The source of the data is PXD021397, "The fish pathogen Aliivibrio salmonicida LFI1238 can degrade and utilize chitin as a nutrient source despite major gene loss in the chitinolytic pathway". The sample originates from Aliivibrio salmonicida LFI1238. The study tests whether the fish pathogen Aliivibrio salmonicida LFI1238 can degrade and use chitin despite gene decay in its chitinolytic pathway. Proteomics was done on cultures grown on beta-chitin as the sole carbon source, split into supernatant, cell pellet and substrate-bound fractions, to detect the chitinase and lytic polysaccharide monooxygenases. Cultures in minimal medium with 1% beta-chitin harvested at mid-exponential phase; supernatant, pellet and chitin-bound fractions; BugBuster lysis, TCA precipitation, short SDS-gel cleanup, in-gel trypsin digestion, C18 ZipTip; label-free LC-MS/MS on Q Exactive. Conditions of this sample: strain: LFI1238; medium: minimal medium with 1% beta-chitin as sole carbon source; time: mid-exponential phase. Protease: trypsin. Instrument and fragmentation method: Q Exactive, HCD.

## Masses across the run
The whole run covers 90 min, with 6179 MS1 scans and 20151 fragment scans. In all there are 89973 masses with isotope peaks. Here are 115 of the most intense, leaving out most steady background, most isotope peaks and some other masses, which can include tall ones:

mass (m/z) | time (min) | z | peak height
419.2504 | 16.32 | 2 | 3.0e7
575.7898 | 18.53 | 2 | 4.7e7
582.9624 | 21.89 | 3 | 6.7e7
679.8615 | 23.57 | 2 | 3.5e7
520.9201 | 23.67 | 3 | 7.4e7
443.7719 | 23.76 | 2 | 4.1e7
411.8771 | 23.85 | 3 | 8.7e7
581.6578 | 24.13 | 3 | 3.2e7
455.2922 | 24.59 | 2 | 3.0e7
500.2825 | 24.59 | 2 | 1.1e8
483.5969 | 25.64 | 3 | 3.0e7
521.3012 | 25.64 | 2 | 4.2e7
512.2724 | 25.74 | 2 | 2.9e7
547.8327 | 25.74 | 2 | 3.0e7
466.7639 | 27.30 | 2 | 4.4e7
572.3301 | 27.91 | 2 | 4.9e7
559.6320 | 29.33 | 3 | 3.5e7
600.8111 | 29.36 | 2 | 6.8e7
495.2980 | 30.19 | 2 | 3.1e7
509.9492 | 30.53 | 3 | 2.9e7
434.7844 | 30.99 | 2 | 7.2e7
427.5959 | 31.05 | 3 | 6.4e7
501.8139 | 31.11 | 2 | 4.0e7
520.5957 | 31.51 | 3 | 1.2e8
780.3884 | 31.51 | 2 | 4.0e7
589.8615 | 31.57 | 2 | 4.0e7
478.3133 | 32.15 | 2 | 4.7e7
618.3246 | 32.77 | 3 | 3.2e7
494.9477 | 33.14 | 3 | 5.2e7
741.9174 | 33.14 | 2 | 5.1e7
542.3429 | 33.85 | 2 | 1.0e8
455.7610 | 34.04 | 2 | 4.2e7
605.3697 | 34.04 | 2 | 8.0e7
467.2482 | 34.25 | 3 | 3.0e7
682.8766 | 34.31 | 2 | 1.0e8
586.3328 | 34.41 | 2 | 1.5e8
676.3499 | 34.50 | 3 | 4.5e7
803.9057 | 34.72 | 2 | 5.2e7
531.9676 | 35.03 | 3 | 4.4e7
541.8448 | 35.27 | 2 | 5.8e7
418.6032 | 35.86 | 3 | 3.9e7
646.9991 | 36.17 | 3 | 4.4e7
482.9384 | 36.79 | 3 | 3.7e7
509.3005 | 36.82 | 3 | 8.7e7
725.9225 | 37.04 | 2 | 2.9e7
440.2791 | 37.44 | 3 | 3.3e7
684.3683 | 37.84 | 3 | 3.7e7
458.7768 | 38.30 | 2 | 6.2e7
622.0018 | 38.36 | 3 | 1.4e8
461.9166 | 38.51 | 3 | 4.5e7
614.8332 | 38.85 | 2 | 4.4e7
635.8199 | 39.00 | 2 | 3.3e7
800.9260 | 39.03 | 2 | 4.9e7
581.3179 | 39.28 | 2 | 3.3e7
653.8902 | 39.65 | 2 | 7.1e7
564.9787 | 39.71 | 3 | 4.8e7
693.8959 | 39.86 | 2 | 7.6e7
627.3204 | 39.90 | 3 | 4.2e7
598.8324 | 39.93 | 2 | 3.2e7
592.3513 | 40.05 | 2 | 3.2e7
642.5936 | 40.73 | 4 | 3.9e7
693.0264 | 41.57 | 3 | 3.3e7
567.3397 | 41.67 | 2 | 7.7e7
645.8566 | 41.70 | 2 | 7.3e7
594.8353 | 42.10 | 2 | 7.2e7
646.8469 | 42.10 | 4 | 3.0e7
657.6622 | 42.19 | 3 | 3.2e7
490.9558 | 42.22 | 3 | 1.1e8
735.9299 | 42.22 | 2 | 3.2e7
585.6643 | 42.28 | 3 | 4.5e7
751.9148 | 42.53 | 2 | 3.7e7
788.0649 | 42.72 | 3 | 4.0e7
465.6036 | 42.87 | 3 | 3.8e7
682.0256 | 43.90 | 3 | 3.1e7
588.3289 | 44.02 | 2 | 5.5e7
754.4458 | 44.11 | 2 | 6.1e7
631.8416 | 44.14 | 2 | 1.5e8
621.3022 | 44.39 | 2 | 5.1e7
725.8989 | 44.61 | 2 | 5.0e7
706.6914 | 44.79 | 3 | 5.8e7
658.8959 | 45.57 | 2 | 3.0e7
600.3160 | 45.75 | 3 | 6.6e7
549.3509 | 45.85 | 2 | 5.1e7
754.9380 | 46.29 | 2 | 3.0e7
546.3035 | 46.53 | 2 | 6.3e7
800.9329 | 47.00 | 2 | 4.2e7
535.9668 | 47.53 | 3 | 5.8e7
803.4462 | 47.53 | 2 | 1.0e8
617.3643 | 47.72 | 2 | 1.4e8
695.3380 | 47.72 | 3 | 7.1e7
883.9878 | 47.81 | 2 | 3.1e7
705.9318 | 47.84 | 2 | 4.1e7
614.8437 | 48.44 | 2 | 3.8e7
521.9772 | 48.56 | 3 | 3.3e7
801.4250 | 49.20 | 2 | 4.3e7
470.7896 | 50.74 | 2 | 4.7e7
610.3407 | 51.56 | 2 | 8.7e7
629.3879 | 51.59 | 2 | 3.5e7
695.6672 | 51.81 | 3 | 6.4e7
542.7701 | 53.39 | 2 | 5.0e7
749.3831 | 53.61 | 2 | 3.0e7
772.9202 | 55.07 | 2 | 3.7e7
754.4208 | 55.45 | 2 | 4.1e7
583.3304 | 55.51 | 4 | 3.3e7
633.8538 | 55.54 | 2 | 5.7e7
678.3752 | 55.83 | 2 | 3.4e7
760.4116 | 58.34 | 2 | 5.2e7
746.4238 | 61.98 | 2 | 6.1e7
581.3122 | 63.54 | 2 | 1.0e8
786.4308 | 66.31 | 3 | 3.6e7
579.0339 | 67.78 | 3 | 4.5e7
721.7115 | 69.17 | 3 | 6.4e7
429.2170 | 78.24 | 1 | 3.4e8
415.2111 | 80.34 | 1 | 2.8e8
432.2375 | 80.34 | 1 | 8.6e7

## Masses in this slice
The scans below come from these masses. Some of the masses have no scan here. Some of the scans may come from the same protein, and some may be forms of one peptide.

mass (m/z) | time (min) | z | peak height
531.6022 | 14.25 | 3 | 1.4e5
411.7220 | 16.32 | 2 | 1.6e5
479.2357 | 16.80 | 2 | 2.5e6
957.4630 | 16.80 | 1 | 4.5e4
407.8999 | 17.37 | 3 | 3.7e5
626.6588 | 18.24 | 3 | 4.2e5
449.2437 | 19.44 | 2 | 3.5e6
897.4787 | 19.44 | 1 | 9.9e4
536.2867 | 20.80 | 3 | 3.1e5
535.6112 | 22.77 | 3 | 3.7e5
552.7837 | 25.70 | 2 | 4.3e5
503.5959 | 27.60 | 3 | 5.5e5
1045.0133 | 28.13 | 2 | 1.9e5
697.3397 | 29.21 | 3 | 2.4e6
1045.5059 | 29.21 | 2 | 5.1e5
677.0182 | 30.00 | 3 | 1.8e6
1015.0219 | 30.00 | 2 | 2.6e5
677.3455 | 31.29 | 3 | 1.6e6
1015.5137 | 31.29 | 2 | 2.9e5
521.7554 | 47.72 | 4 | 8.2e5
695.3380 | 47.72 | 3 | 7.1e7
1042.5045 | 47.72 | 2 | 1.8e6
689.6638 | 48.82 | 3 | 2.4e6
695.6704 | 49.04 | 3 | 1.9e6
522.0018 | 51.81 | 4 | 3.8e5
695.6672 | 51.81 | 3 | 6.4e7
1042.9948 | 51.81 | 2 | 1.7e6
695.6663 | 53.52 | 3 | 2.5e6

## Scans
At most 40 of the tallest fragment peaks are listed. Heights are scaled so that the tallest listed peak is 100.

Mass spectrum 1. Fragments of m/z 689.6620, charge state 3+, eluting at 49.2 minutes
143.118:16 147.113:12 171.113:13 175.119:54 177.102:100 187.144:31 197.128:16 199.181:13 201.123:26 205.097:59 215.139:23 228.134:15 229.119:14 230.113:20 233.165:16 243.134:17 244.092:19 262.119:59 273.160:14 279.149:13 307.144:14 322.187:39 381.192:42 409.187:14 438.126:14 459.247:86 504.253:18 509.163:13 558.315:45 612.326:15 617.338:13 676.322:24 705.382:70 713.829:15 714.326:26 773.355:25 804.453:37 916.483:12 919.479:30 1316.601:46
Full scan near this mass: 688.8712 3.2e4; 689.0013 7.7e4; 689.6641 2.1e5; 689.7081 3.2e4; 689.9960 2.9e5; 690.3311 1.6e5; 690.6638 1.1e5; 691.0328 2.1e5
Peak labels: y1 175.119, a2 177.102, internal IT-CO 187.144, internal IT-H2O 197.128, b2 205.097, internal IT 215.139, internal TQ 230.113, internal QD 244.092, b3 262.119, y2 322.187, a4 381.192, b4 409.187, y3 459.247, y4 558.315, y5 705.382, y13-H2O++ 713.829, y13-NH3++ 714.326, y14++ 773.355, y6 804.453, y7 919.479, y12 1316.601
ID: GFGFITQDN(-nh3)GGADVFVHFR
Confidence: moderate, 70%
Alternatives: none close
Source protein: Cold shock protein (cspV, B6EP01), if the peptide is right

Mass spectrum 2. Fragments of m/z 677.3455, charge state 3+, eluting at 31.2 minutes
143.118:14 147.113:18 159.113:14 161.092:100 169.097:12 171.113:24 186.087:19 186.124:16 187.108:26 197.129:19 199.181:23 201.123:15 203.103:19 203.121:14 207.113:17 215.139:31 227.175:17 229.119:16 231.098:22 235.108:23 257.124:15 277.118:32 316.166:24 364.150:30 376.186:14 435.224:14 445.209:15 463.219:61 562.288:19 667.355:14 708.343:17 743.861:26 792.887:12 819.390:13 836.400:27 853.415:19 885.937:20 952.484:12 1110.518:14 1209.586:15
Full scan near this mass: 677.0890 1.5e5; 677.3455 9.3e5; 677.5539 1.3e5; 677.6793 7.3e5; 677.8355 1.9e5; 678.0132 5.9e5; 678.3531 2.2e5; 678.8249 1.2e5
Peak labels: internal VA-CO 143.118, a2 159.113, y2 161.092, b2-H2O 169.097, internal VA 171.113, internal QG 186.087, internal KG 186.124, b2 187.108, internal EV-CO 201.123, internal SF-CO 207.113, internal EV 229.119, internal SF 235.108, internal AAN 257.124, internal FE 277.118, b3-H2O 316.166, internal SFE 364.150, internal FEV 376.186, a4 435.224, b4-H2O 445.209, b4 463.219, b5 562.288, b13++ 708.343, b14++ 743.861, b7 819.390, b16++ 836.400, b17++ 885.937
ID: VSFEVEQGQKGPQ(deam)AANVVAA
Confidence: low, 40%
Alternatives: VSFEVEQGQ(deam)KGPQAANVVAA, low, 40%; VSFEVEQ(deam)GQKGPQAANVVAA, very low, 5%
Source protein: a variant or close relative of Cold shock protein (cspV, B6EP01)

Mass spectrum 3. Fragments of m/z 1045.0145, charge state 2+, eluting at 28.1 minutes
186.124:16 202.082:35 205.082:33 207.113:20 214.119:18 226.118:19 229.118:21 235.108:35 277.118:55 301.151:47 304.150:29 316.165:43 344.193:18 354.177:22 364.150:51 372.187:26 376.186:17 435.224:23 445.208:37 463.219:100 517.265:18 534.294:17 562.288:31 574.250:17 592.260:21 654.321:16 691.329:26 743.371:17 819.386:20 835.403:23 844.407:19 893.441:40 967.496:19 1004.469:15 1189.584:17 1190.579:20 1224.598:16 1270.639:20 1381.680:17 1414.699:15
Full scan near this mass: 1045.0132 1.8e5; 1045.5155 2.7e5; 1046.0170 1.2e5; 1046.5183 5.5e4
Peak labels: internal KG 186.124, internal SN 202.082, y2 205.082, internal SF-CO 207.113, internal NV 214.119, internal PQ 226.118, internal EV 229.118, internal SF 235.108, internal FE 277.118, internal SNV 301.151, y3 304.150, b3-H2O 316.165, internal GPQA 354.177, internal SFE 364.150, internal ASNV 372.187, internal FEV 376.186, a4 435.224, b4-H2O 445.208, b4 463.219, y5 517.265, a5 534.294, b5 562.288, b6 691.329, b14++ 743.371, b7 819.386, b17++ 893.441, b9 1004.469, b11 1189.584, b11 M+1 1190.579, y13 1270.639, y14-NH3 1381.680, b13 1414.699
ID: VSFEVEQGQKGPQASNVVGE
Confidence: very high, 99%
Alternatives: none close
Source protein: Cold shock protein (cspV, B6EP01)

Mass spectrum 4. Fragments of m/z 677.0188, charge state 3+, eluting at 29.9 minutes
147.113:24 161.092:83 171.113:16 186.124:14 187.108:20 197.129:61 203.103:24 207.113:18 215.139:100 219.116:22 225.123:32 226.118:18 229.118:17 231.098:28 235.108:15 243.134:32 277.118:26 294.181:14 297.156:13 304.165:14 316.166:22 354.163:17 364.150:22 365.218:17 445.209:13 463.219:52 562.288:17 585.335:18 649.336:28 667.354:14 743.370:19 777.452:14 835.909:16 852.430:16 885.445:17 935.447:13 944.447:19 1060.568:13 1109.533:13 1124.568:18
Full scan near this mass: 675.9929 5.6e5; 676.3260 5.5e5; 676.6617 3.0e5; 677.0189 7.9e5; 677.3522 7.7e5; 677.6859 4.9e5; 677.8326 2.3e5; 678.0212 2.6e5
Peak labels: y2 161.092, b2 187.108, internal PQA 297.156, b3-H2O 316.166, internal SFE 364.150, b4-H2O 445.209, b4 463.219, b5 562.288, b14++ 743.370, b16++ 835.909, b17++ 885.445
ID: VSFEVEQGQKGPQAANVVAA
Confidence: high, 90%
Alternatives: none close
Source protein: a variant or close relative of Cold shock protein (cspV, B6EP01)

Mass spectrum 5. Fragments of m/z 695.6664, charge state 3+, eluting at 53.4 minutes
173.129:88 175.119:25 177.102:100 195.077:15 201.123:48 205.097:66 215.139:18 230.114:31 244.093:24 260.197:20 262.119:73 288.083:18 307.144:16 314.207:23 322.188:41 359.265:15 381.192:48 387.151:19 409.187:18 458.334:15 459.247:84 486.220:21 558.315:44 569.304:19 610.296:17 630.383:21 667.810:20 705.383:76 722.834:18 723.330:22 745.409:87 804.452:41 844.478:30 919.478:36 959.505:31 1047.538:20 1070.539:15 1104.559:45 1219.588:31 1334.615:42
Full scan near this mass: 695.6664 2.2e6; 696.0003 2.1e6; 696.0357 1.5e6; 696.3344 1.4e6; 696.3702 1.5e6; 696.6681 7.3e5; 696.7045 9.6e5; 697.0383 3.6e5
Peak labels: y1 175.119, a2 177.102, b2 205.097, internal IT 215.139, internal TQ 230.114, internal QD 244.093, b3 262.119, internal DN(deam)G 288.083, y2 322.188, a4 381.192, b4 409.187, y3 459.247, y4 558.315, y11++ 610.296, y12++ 667.810, y5 705.383, y13-H2O++ 722.834, y13-NH3++ 723.330, y6 804.452, y7 919.478, y9 1047.538, y10 1104.559, y11 1219.588, y12 1334.615
ID: GFGFITQDN(deam)GGADVFVHFR
Confidence: very high, 99%
Alternatives: none close
Source protein: Cold shock protein (cspV, B6EP01)

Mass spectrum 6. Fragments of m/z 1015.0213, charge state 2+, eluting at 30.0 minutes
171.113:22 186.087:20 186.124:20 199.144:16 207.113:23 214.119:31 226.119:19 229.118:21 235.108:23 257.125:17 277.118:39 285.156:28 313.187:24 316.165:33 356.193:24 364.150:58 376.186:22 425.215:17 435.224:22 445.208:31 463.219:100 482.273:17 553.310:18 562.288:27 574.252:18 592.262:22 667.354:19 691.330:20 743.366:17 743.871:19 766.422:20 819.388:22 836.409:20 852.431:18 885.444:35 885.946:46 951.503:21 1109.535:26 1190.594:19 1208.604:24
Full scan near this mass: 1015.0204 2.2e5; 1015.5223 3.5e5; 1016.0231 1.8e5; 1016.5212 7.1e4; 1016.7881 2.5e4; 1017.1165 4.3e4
The same neutral mass as scan 4, in a different charge state and at about the same time. The peaks in common include scan 4's b4, b5, b14++ and b17++.
Peak labels: internal AAN 257.125, internal ANV 285.156, internal NVV 313.187, b3-H2O 316.165, internal AANV 356.193, internal SFE 364.150, internal FEV 376.186, a4 435.224, b4-H2O 445.208, b4 463.219, b5 562.288, b6 691.330, b14++ 743.366, b14++ M+1 743.871, b7 819.388, b17++ 885.444, b17++ M+1 885.946
ID: VSFEVEQGQKGPQAANVVAA
Confidence: high, 90%
Alternatives: none close
Source protein: a variant or close relative of Cold shock protein (cspV, B6EP01)

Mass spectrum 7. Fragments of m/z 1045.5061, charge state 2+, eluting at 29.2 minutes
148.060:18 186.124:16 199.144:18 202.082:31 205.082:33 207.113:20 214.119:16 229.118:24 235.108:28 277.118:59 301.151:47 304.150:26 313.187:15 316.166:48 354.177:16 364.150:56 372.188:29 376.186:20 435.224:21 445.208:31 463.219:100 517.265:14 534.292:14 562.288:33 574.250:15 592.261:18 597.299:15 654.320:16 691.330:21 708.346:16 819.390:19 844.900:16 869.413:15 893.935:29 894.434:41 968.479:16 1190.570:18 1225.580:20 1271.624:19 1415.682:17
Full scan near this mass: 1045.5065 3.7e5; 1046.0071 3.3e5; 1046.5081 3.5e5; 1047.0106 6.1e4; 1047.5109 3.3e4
Against scan 3, this peptide measures about 0.98 Da heavier. Shared peaks include that scan's b4, b5, b6, b7, y2, y3 and y5. Moved by the same mass, divided by the ion's charge: scan 3's b11 to 1190.570, b13 to 1415.682, b17++ to 893.935, y13 to 1271.624.
Peak labels: y1 148.060, internal KG 186.124, internal VV 199.144, internal SN 202.082, y2 205.082, internal SF-CO 207.113, internal NV 214.119, internal EV 229.118, internal SF 235.108, internal FE 277.118, internal SNV 301.151, y3 304.150, internal NVV 313.187, b3-H2O 316.166, internal GPQA 354.177, internal SFE 364.150, internal GQ(deam)KG 372.188, internal FEV 376.186, a4 435.224, b4-H2O 445.208, b4 463.219, y5 517.265, a5 534.292, b5 562.288, internal PQASNV 597.299, b6 691.330, b13++ 708.346, b7 819.390, b17++ 893.935, b17++ M+1 894.434, b11 1190.570, y13 1271.624, b13 1415.682
ID: VSFEVEQGQ(deam)KGPQASNVVGE
Confidence: high, 90%
Alternatives: VSFEVEQGQKGPQ(deam)ASNVVGE, very low, 5%
Source protein: Cold shock protein (cspV, B6EP01)

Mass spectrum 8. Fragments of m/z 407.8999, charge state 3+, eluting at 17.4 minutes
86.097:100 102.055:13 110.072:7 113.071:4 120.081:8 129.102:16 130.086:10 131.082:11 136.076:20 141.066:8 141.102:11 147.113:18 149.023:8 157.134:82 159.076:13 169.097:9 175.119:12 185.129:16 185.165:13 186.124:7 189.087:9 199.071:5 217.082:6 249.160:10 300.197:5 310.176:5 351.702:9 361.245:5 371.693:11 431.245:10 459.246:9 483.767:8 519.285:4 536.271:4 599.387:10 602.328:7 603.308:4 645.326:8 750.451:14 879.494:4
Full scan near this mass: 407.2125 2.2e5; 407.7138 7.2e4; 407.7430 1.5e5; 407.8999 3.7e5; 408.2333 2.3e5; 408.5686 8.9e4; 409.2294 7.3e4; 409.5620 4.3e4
Peak labels: imm. L/I 86.097, imm. E 102.055, imm. F 120.081, y1-H2O 129.102, y1-NH3 130.086, internal AS-CO 131.082, internal AS-H2O 141.066, y1 147.113, a2 157.134, internal AS 159.076, b2 185.129, internal SE-CO 189.087, internal SE-H2O 199.071, internal SE 217.082, y3 361.245, y7-H2O++ 431.245, y8++ 483.767, y9++ 519.285, y6 750.451, y7 879.494
ID: AIASEGFK(cam)TLK
Confidence: moderate, 70%
Alternatives: none close
Source protein: Cold shock protein (cspV, B6EP01), if the peptide is right

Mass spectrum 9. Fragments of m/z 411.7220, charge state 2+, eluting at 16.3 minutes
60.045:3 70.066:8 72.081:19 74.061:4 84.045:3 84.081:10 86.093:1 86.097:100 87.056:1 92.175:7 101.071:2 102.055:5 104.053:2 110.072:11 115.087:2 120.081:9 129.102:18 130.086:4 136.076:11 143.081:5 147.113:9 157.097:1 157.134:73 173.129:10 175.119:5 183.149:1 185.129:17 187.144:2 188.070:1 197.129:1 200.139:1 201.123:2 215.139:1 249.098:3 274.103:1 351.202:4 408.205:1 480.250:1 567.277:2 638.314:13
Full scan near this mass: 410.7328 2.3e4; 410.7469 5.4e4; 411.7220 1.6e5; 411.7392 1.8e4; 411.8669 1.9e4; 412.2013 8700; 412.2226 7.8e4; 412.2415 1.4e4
Peak labels: imm. S 60.045, imm. E-H2O 84.045, imm. K-NH3 84.081, imm. L/I 86.097, imm. E 102.055, imm. F 120.081, y1-H2O 129.102, y1-NH3 130.086, y1 147.113, a2 157.134, b2 185.129, internal SEG 274.103, y3 351.202, y4 480.250, y5 567.277, y6 638.314
ID: AIASEGFK
Confidence: very high, 99%
Alternatives: none close
Source protein: Cold shock protein (cspV, B6EP01)

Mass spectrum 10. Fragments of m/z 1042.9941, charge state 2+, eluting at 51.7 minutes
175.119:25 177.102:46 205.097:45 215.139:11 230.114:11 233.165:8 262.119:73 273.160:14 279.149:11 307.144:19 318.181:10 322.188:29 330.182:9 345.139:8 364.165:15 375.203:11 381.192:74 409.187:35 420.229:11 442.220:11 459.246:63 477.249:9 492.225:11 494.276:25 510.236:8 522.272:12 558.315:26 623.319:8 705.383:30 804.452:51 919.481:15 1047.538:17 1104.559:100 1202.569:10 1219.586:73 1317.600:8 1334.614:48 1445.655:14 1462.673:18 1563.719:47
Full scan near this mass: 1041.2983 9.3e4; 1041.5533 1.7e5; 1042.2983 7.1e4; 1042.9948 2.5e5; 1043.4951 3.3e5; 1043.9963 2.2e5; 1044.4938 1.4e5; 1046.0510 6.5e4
The same neutral mass as scan 5, in a different charge state, but 2 min earlier. The peaks in common include that scan's y4, y5, y6, y7, y9, y10, y11 and y12.
Peak labels: y1 175.119, a2 177.102, b2 205.097, internal IT 215.139, internal TQ 230.114, b3 262.119, internal GFI 318.181, y2 322.188, internal TQD 345.139, a4 381.192, b4 409.187, y3-NH3 442.220, y3 459.246, a5 494.276, b5 522.272, y4 558.315, b6 623.319, y5 705.383, y6 804.452, y7 919.481, y9 1047.538, y10 1104.559, y11-NH3 1202.569, y11 1219.586, y12 1334.614, y13-NH3 1445.655, y13 1462.673, y14 1563.719
ID: GFGFITQDN(deam)GGADVFVHFR
Confidence: very high, 99%
Alternatives: none close
Source protein: Cold shock protein (cspV, B6EP01)

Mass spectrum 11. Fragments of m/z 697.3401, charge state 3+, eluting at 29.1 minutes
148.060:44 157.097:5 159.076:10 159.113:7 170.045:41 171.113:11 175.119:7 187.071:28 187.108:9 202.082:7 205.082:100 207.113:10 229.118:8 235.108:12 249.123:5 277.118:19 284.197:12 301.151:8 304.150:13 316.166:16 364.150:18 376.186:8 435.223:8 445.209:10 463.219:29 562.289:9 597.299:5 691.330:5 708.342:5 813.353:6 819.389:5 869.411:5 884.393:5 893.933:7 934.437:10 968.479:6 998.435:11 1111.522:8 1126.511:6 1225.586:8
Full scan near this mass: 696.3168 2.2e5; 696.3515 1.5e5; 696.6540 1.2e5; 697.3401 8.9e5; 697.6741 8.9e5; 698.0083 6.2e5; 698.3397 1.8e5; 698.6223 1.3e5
Peak labels: y1 148.060, internal VG 157.097, internal AS 159.076, a2 159.113, y2-H2O 187.071, b2 187.108, internal SN 202.082, y2 205.082, internal SF-CO 207.113, internal EV 229.118, internal SF 235.108, internal FE-CO 249.123, internal FE 277.118, internal SNV 301.151, y3 304.150, b3-H2O 316.166, internal SFE 364.150, internal FEV 376.186, a4 435.223, b4-H2O 445.209, b4 463.219, b5 562.289, b6 691.330, b13++ 708.342, b7 819.389, y9-NH3 884.393, b17++ 893.933
ID: VSFEVEQGQKGPQ(deam)ASNVVGE
Confidence: low, 40%
Alternatives: VSFEVEQGQ(deam)KGPQASNVVGE, very low, 30%; VSFEVEQGQKGPQASN(deam)VVGE, very low, 15%
Source protein: Cold shock protein (cspV, B6EP01)

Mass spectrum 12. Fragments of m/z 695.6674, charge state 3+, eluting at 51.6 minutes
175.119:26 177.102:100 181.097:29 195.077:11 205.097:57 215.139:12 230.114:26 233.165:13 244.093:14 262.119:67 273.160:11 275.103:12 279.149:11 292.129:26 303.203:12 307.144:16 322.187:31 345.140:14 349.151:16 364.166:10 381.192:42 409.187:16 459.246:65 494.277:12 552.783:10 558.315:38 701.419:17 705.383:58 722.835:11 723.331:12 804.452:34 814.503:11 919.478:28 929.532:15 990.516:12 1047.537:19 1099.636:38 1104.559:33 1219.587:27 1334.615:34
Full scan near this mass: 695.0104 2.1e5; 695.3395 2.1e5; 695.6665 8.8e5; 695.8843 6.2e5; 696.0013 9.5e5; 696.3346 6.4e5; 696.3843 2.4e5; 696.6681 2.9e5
The same precursor as scan 5, but 2 min earlier. Shared peaks include scan 5's y4, y5, y6, y7, y9, y10, y11 and y12.
Peak labels: y1 175.119, a2 177.102, b2 205.097, internal IT 215.139, internal TQ 230.114, internal QD 244.093, b3 262.119, y2 322.187, internal TQD 345.140, a4 381.192, b4 409.187, y3 459.246, y10++ 552.783, y4 558.315, y5 705.383, y13-H2O++ 722.835, y13-NH3++ 723.331, y6 804.452, y7 919.478, y8 990.516, y9 1047.537, y10 1104.559, y11 1219.587, y12 1334.615
ID: GFGFITQDN(deam)GGADVFVHFR
Confidence: very high, 99%
Alternatives: none close
Source protein: Cold shock protein (cspV, B6EP01)

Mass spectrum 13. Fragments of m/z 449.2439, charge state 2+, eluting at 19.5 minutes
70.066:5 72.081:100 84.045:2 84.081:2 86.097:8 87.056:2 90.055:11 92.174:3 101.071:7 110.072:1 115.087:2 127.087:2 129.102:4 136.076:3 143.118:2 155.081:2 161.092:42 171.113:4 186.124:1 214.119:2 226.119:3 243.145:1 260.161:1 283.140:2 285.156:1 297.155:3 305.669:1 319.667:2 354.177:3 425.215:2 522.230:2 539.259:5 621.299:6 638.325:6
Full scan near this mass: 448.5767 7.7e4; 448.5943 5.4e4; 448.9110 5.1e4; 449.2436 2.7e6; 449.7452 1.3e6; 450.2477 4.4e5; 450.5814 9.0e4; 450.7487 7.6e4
Peak labels: imm. P 70.066, imm. V 72.081, imm. Q-NH3 84.045, imm. N 87.056, y1 90.055, imm. Q 101.071, a2 127.087, internal VA-CO 143.118, b2 155.081, y2 161.092, internal VA 171.113, internal NV-CO 186.124, internal NV 214.119, internal PQ 226.119, y3 260.161, b3 283.140, internal ANV 285.156, internal PQA 297.155, b4 354.177, b5 425.215, b6-NH3 522.230, b6 539.259, b7-NH3 621.299, b7 638.325
ID: GPQAANVVAA
Confidence: very high, 99%
Alternatives: none close
Source protein: a variant or close relative of Cold shock protein (cspV, B6EP01)

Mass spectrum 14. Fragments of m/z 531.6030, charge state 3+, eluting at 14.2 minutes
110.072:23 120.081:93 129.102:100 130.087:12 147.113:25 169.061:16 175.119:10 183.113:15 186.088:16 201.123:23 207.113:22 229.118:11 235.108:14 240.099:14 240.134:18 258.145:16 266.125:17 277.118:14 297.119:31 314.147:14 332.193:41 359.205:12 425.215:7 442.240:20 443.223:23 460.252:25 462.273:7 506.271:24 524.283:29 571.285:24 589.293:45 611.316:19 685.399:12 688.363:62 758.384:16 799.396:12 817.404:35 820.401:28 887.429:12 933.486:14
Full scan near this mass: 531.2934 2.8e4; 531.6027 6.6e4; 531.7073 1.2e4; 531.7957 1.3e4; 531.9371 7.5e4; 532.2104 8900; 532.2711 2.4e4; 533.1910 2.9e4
Peak labels: imm. F 120.081, y1-H2O 129.102, y1-NH3 130.087, y1 147.113, b2-H2O 169.061, internal GQ 186.088, internal EV-CO 201.123, internal SF-CO 207.113, internal EV 229.118, internal SF 235.108, y2-NH3 258.145, internal FE 277.118, b3-H2O 297.119, internal QGQ 314.147, y3 332.193, b4-H2O 425.215, y4-H2O 442.240, b4 443.223, y4 460.252, internal KVSF 462.273, b5-H2O 524.283, y5-H2O 571.285, y5 589.293, b6-H2O 611.316, y6 688.363, b7-H2O 758.384, y7-H2O 799.396, y7 817.404, b8-H2O 887.429
ID: EGQKVSFEVEQGQK
Confidence: very high, 99%
Alternatives: none close
Source protein: Cold shock protein (cspV, B6EP01)

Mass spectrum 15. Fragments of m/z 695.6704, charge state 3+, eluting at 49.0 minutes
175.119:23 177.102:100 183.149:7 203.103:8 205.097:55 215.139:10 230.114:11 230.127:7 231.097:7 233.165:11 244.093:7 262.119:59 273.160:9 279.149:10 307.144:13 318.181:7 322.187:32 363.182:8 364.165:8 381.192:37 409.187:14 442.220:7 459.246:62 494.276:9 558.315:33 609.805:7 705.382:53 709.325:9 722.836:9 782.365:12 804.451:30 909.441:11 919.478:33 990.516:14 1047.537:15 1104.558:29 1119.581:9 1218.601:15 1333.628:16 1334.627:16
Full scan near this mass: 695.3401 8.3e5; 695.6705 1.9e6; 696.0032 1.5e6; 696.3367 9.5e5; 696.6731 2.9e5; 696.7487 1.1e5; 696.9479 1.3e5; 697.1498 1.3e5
Peak labels: y1 175.119, a2 177.102, b2 205.097, internal IT 215.139, internal TQ 230.114, y3++ 230.127, internal QD 244.093, b3 262.119, internal GFI 318.181, y2 322.187, a4 381.192, b4 409.187, y3-NH3 442.220, y3 459.246, y4 558.315, y11++ 609.805, y5 705.382, y13-NH3++ 722.836, y6 804.451, y7 919.478, y8 990.516, y9 1047.537, y10 1104.558, y11 1218.601, y12 1333.628, y12 M+1 1334.627
ID: GFGFITQDNGGADVFVHFR selected as M+1
Confidence: moderate, 65%
Alternatives: GFGFITQ(deam)DNGGADVFVHFR, very low, 20%
Source protein: Cold shock protein (cspV, B6EP01)

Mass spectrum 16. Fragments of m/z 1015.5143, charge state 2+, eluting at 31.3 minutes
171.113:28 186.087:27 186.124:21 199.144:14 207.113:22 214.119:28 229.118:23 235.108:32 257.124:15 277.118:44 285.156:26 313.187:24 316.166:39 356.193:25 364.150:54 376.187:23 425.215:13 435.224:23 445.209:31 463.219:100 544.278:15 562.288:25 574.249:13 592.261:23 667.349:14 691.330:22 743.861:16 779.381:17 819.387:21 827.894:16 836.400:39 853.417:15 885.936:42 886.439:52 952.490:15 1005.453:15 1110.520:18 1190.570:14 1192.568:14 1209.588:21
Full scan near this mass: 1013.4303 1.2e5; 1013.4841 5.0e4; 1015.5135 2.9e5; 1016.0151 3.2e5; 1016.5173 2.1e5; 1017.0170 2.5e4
Against scan 4, the neutral mass is about 0.98 Da heavier. The peaks in common include scan 4's b4 and b5. Shifted by that mass, divided by the ion's charge: scan 4's b14++ to 743.861, b16++ to 836.400, b17++ to 885.936.
Peak labels: internal AAN 257.124, internal ANV 285.156, internal NVV 313.187, b3-H2O 316.166, internal AANV 356.193, internal SFE 364.150, internal FEV 376.187, a4 435.224, b4-H2O 445.209, b4 463.219, b5-H2O 544.278, b5 562.288, b6 691.330, b14++ 743.861, b15++ 779.381, b7 819.387, b16-NH3++ 827.894, b16++ 836.400, b17++ 885.936, b17++ M+1 886.439, b9 1005.453, b11 1190.570
ID: VSFEVEQGQ(deam)KGPQAANVVAA
Confidence: high, 85%
Alternatives: VSFEVEQ(deam)GQKGPQAANVVAA, very low, 10%
Source protein: a variant or close relative of Cold shock protein (cspV, B6EP01)

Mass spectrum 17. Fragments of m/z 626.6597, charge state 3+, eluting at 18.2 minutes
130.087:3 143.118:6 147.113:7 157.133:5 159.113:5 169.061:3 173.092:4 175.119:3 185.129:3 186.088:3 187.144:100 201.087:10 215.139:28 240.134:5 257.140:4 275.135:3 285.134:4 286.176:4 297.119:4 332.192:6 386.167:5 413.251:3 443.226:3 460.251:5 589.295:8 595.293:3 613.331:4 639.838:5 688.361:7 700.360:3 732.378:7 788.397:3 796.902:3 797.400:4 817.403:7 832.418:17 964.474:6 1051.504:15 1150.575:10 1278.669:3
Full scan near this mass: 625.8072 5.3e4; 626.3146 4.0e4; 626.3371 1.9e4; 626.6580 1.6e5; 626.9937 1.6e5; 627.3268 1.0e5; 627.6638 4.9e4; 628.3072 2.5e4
Relative to scan 14, the neutral mass is about 285.17 Da heavier. The peaks in common include that scan's y1, y3, y4, y5, y6 and y7.
Peak labels: y1-NH3 130.087, y1 147.113, internal LA-CO 157.133, internal AE-CO 173.092, internal LA 185.129, internal GQ 186.088, a2 187.144, internal AE 201.087, b2 215.139, b3 286.176, y3 332.192, internal AEGQ 386.167, internal GQKV 413.251, y4-NH3 443.226, y4 460.251, y5 589.295, y11++ 639.838, y6 688.361, y13++ 732.378, y14++ 796.902, y14++ M+1 797.400, y7 817.403, y15++ 832.418, y8 964.474, y9 1051.504, y10 1150.575, y11 1278.669
ID: TLAEGQKVSFEVEQGQK
Confidence: very high, 99%
Alternatives: none close
Source protein: a variant or close relative of Cold shock protein (cspV, B6EP01)

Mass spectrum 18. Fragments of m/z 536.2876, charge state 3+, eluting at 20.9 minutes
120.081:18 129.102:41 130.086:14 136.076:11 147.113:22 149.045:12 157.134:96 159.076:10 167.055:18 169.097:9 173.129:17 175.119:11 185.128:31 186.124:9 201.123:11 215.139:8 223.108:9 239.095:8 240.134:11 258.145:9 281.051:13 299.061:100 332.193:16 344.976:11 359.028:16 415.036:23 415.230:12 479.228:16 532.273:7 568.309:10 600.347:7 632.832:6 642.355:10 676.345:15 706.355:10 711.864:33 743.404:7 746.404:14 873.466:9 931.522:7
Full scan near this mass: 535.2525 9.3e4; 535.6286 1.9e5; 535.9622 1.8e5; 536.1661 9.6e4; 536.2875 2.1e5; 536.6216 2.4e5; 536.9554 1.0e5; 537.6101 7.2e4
Peak labels: imm. F 120.081, y1-H2O 129.102, y1-NH3 130.086, y1 147.113, a2 157.134, internal AS 159.076, b2 185.128, internal TL 215.139, y2-NH3 258.145, y3 332.193, y5 532.273, y10++ 568.309, y11++ 632.832, y12++ 676.345, y13++ 711.864, y7 746.404, y8 931.522
ID: AIASEGFK(cam)TLAEGQK
Confidence: high, 90%
Alternatives: none close
Source protein: a variant or close relative of Cold shock protein (cspV, B6EP01)

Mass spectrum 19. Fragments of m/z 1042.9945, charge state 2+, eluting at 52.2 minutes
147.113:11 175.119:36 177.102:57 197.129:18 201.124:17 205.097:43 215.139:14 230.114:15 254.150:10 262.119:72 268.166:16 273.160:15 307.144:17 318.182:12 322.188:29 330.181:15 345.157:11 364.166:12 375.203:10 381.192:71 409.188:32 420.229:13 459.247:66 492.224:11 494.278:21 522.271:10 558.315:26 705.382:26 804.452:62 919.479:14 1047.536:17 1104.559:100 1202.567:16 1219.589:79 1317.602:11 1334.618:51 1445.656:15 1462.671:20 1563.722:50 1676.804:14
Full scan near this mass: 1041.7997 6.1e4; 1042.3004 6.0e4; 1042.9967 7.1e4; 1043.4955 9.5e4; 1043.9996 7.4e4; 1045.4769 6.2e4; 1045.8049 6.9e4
The same precursor as scan 10. Recurring here: that scan's y6, y7, y9, y10, y11, y12, y13 and y14.
Peak labels: y1 175.119, a2 177.102, internal IT-H2O 197.129, b2 205.097, internal IT 215.139, internal TQ 230.114, b3 262.119, internal GFI 318.182, y2 322.188, a4 381.192, b4 409.188, y3 459.247, a5 494.278, b5 522.271, y4 558.315, y5 705.382, y6 804.452, y7 919.479, y9 1047.536, y10 1104.559, y11-NH3 1202.567, y11 1219.589, y12 1334.618, y13-NH3 1445.656, y13 1462.671, y14 1563.722, y15 1676.804
ID: GFGFITQDN(deam)GGADVFVHFR
Confidence: very high, 99%
Alternatives: none close
Source protein: Cold shock protein (cspV, B6EP01)

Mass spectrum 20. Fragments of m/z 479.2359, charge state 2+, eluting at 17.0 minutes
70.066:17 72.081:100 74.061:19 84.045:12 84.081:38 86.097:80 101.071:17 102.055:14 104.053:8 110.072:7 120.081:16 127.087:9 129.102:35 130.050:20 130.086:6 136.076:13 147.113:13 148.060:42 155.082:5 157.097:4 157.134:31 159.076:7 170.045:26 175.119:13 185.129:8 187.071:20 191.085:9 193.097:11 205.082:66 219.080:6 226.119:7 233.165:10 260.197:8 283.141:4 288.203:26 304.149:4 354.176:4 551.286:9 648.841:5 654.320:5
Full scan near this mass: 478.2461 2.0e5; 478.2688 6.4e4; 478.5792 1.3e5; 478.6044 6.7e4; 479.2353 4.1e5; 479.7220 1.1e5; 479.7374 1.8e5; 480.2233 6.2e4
Relative to scan 3, the neutral mass is about 1131.56 Da lighter. Shared peaks include that scan's y2 and y3. Moved by the same mass: that scan's b13 to 283.141 (b3 here).
Peak labels: imm. P 70.066, imm. V 72.081, imm. E-H2O 84.045, imm. Q 101.071, imm. E 102.055, a2 127.087, y1-H2O 130.050, y1 148.060, b2 155.082, y2-H2O 187.071, y2 205.082, b3 283.141, y3 304.149, b4 354.176, b7 654.320
ID: GPQASNVVGE
Confidence: very high, 99%
Alternatives: none close
Source protein: Cold shock protein (cspV, B6EP01)

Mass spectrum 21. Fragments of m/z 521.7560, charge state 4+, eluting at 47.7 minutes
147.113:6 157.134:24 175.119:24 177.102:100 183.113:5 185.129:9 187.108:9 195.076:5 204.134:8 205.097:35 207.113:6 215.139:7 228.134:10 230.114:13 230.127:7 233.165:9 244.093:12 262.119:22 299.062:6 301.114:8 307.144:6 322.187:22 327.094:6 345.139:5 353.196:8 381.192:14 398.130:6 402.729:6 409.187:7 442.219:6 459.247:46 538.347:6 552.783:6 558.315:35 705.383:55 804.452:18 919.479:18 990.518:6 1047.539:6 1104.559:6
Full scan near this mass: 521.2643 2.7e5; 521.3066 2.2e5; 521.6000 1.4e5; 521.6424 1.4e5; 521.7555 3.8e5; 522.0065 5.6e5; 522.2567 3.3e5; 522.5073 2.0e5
Relative to scan 10, this peptide measures about 0.98 Da lighter. Shared peaks include that scan's y2, y3, y4, y5, y6, y7, y9 and y10.
Peak labels: y1 175.119, a2 177.102, b2 205.097, internal IT 215.139, internal TQ 230.114, y3++ 230.127, internal QD 244.093, b3 262.119, internal GGAD 301.114, y2 322.187, internal TQD 345.139, y5++ 353.196, a4 381.192, y6++ 402.729, b4 409.187, y3-NH3 442.219, y3 459.247, y10++ 552.783, y4 558.315, y5 705.383, y6 804.452, y7 919.479, y8 990.518, y9 1047.539, y10 1104.559
ID: GFGFITQDNGGADVFVHFR
Confidence: very high, 99%
Alternatives: none close
Source protein: Cold shock protein (cspV, B6EP01)

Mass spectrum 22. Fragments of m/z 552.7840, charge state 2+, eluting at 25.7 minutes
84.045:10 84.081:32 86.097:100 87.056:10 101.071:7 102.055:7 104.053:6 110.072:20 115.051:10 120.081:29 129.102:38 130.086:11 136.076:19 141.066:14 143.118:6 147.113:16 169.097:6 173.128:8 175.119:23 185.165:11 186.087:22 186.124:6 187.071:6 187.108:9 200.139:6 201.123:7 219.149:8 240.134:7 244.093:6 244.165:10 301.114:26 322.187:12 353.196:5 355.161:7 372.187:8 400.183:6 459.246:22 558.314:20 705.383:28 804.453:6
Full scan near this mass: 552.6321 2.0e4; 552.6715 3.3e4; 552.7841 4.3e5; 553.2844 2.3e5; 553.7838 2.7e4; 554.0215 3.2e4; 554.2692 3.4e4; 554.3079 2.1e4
Against scan 21, the neutral mass is about 979.44 Da lighter. Shared peaks include scan 21's y1, y2, y3, y4, y5, y5++ and y6.
Peak labels: a2 87.056, imm. H 110.072, b2 115.051, imm. F 120.081, y1 175.119, b3 186.087, internal GAD 244.093, b4 301.114, y2 322.187, y5++ 353.196, a5 372.187, b5 400.183, y3 459.246, y4 558.314, y5 705.383, y6 804.453
ID: GGADVFVHFR
Confidence: very high, 99%
Alternatives: none close
Source protein: Cold shock protein (cspV, B6EP01)

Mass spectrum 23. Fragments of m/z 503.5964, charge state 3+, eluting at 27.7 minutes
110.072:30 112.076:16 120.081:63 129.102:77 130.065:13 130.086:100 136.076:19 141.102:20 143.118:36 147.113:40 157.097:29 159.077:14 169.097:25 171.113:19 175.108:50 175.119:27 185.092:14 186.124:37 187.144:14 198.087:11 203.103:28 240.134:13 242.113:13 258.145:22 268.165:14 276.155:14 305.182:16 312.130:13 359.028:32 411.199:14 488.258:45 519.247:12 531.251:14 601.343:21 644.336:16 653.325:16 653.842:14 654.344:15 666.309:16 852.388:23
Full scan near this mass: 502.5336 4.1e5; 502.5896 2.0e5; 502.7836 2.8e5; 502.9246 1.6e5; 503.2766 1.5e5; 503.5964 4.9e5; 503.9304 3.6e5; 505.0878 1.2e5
Peak labels: imm. F 120.081, y1-H2O 129.102, y1-NH3 130.086, internal GI-CO 143.118, y1 147.113, internal TG 159.077, internal GI 171.113, a2 175.108, b2-H2O 185.092, b2 203.103, b3-H2O 242.113, y2-H2O 258.145, y2 276.155, y10++ 653.842, y10++ M+1 654.344, y5 666.309, y6 852.388
ID: TTGIVK(cam)WFNEEK
Confidence: moderate, 70%
Alternatives: none close
Source protein: Cold shock protein (cspV, B6EP01), if the peptide is right

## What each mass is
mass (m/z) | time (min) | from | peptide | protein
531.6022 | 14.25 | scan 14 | EGQKVSFEVEQGQK | cspV
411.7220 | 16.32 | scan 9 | AIASEGFK | cspV
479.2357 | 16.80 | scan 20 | GPQASNVVGE | cspV
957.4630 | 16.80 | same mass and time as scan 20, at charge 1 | GPQASNVVGE | cspV
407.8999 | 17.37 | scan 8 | AIASEGFK(cam)TLK (uncertain) | cspV, if the peptide is right
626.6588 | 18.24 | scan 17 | TLAEGQKVSFEVEQGQK | a variant or close relative of cspV
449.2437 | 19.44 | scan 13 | GPQAANVVAA | a variant or close relative of cspV
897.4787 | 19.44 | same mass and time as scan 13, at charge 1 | GPQAANVVAA | a variant or close relative of cspV
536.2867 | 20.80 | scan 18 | AIASEGFK(cam)TLAEGQK | a variant or close relative of cspV
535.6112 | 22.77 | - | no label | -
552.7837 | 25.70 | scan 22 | GGADVFVHFR | cspV
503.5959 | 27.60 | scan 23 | TTGIVK(cam)WFNEEK (uncertain) | cspV, if the peptide is right
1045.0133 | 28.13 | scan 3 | VSFEVEQGQKGPQASNVVGE | cspV
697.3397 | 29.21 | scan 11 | VSFEVEQGQKGPQ(deam)ASNVVGE (site uncertain) | cspV
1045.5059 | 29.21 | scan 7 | VSFEVEQGQ(deam)KGPQASNVVGE (site uncertain) | cspV
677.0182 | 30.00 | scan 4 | VSFEVEQGQKGPQAANVVAA | a variant or close relative of cspV
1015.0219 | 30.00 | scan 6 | VSFEVEQGQKGPQAANVVAA | a variant or close relative of cspV
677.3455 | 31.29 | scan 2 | VSFEVEQGQKGPQ(deam)AANVVAA (site uncertain) | a variant or close relative of cspV
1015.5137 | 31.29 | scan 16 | VSFEVEQGQ(deam)KGPQAANVVAA (site uncertain) | a variant or close relative of cspV
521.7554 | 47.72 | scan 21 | GFGFITQDNGGADVFVHFR | cspV
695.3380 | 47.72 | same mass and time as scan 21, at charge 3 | GFGFITQDNGGADVFVHFR | cspV
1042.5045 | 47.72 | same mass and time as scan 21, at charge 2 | GFGFITQDNGGADVFVHFR | cspV
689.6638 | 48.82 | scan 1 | GFGFITQDN(-nh3)GGADVFVHFR (uncertain) | cspV, if the peptide is right
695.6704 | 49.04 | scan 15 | GFGFITQDNGGADVFVHFR selected as M+1 (uncertain) | cspV
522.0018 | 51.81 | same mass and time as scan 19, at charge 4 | GFGFITQDN(deam)GGADVFVHFR | cspV
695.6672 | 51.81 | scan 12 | GFGFITQDN(deam)GGADVFVHFR | cspV
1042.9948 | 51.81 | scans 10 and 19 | GFGFITQDN(deam)GGADVFVHFR | cspV
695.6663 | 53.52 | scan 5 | GFGFITQDN(deam)GGADVFVHFR | cspV

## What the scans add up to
- Scans 2, 3, 4, 5, 6, 7, 9, 10, 11, 12, 13, 14, 15, 16, 17, 18, 19, 20, 21 and 22: 10 peptides of Cold shock protein (cspV, B6EP01) or of its close relatives. Scans 1, 8 and 23 may belong here too.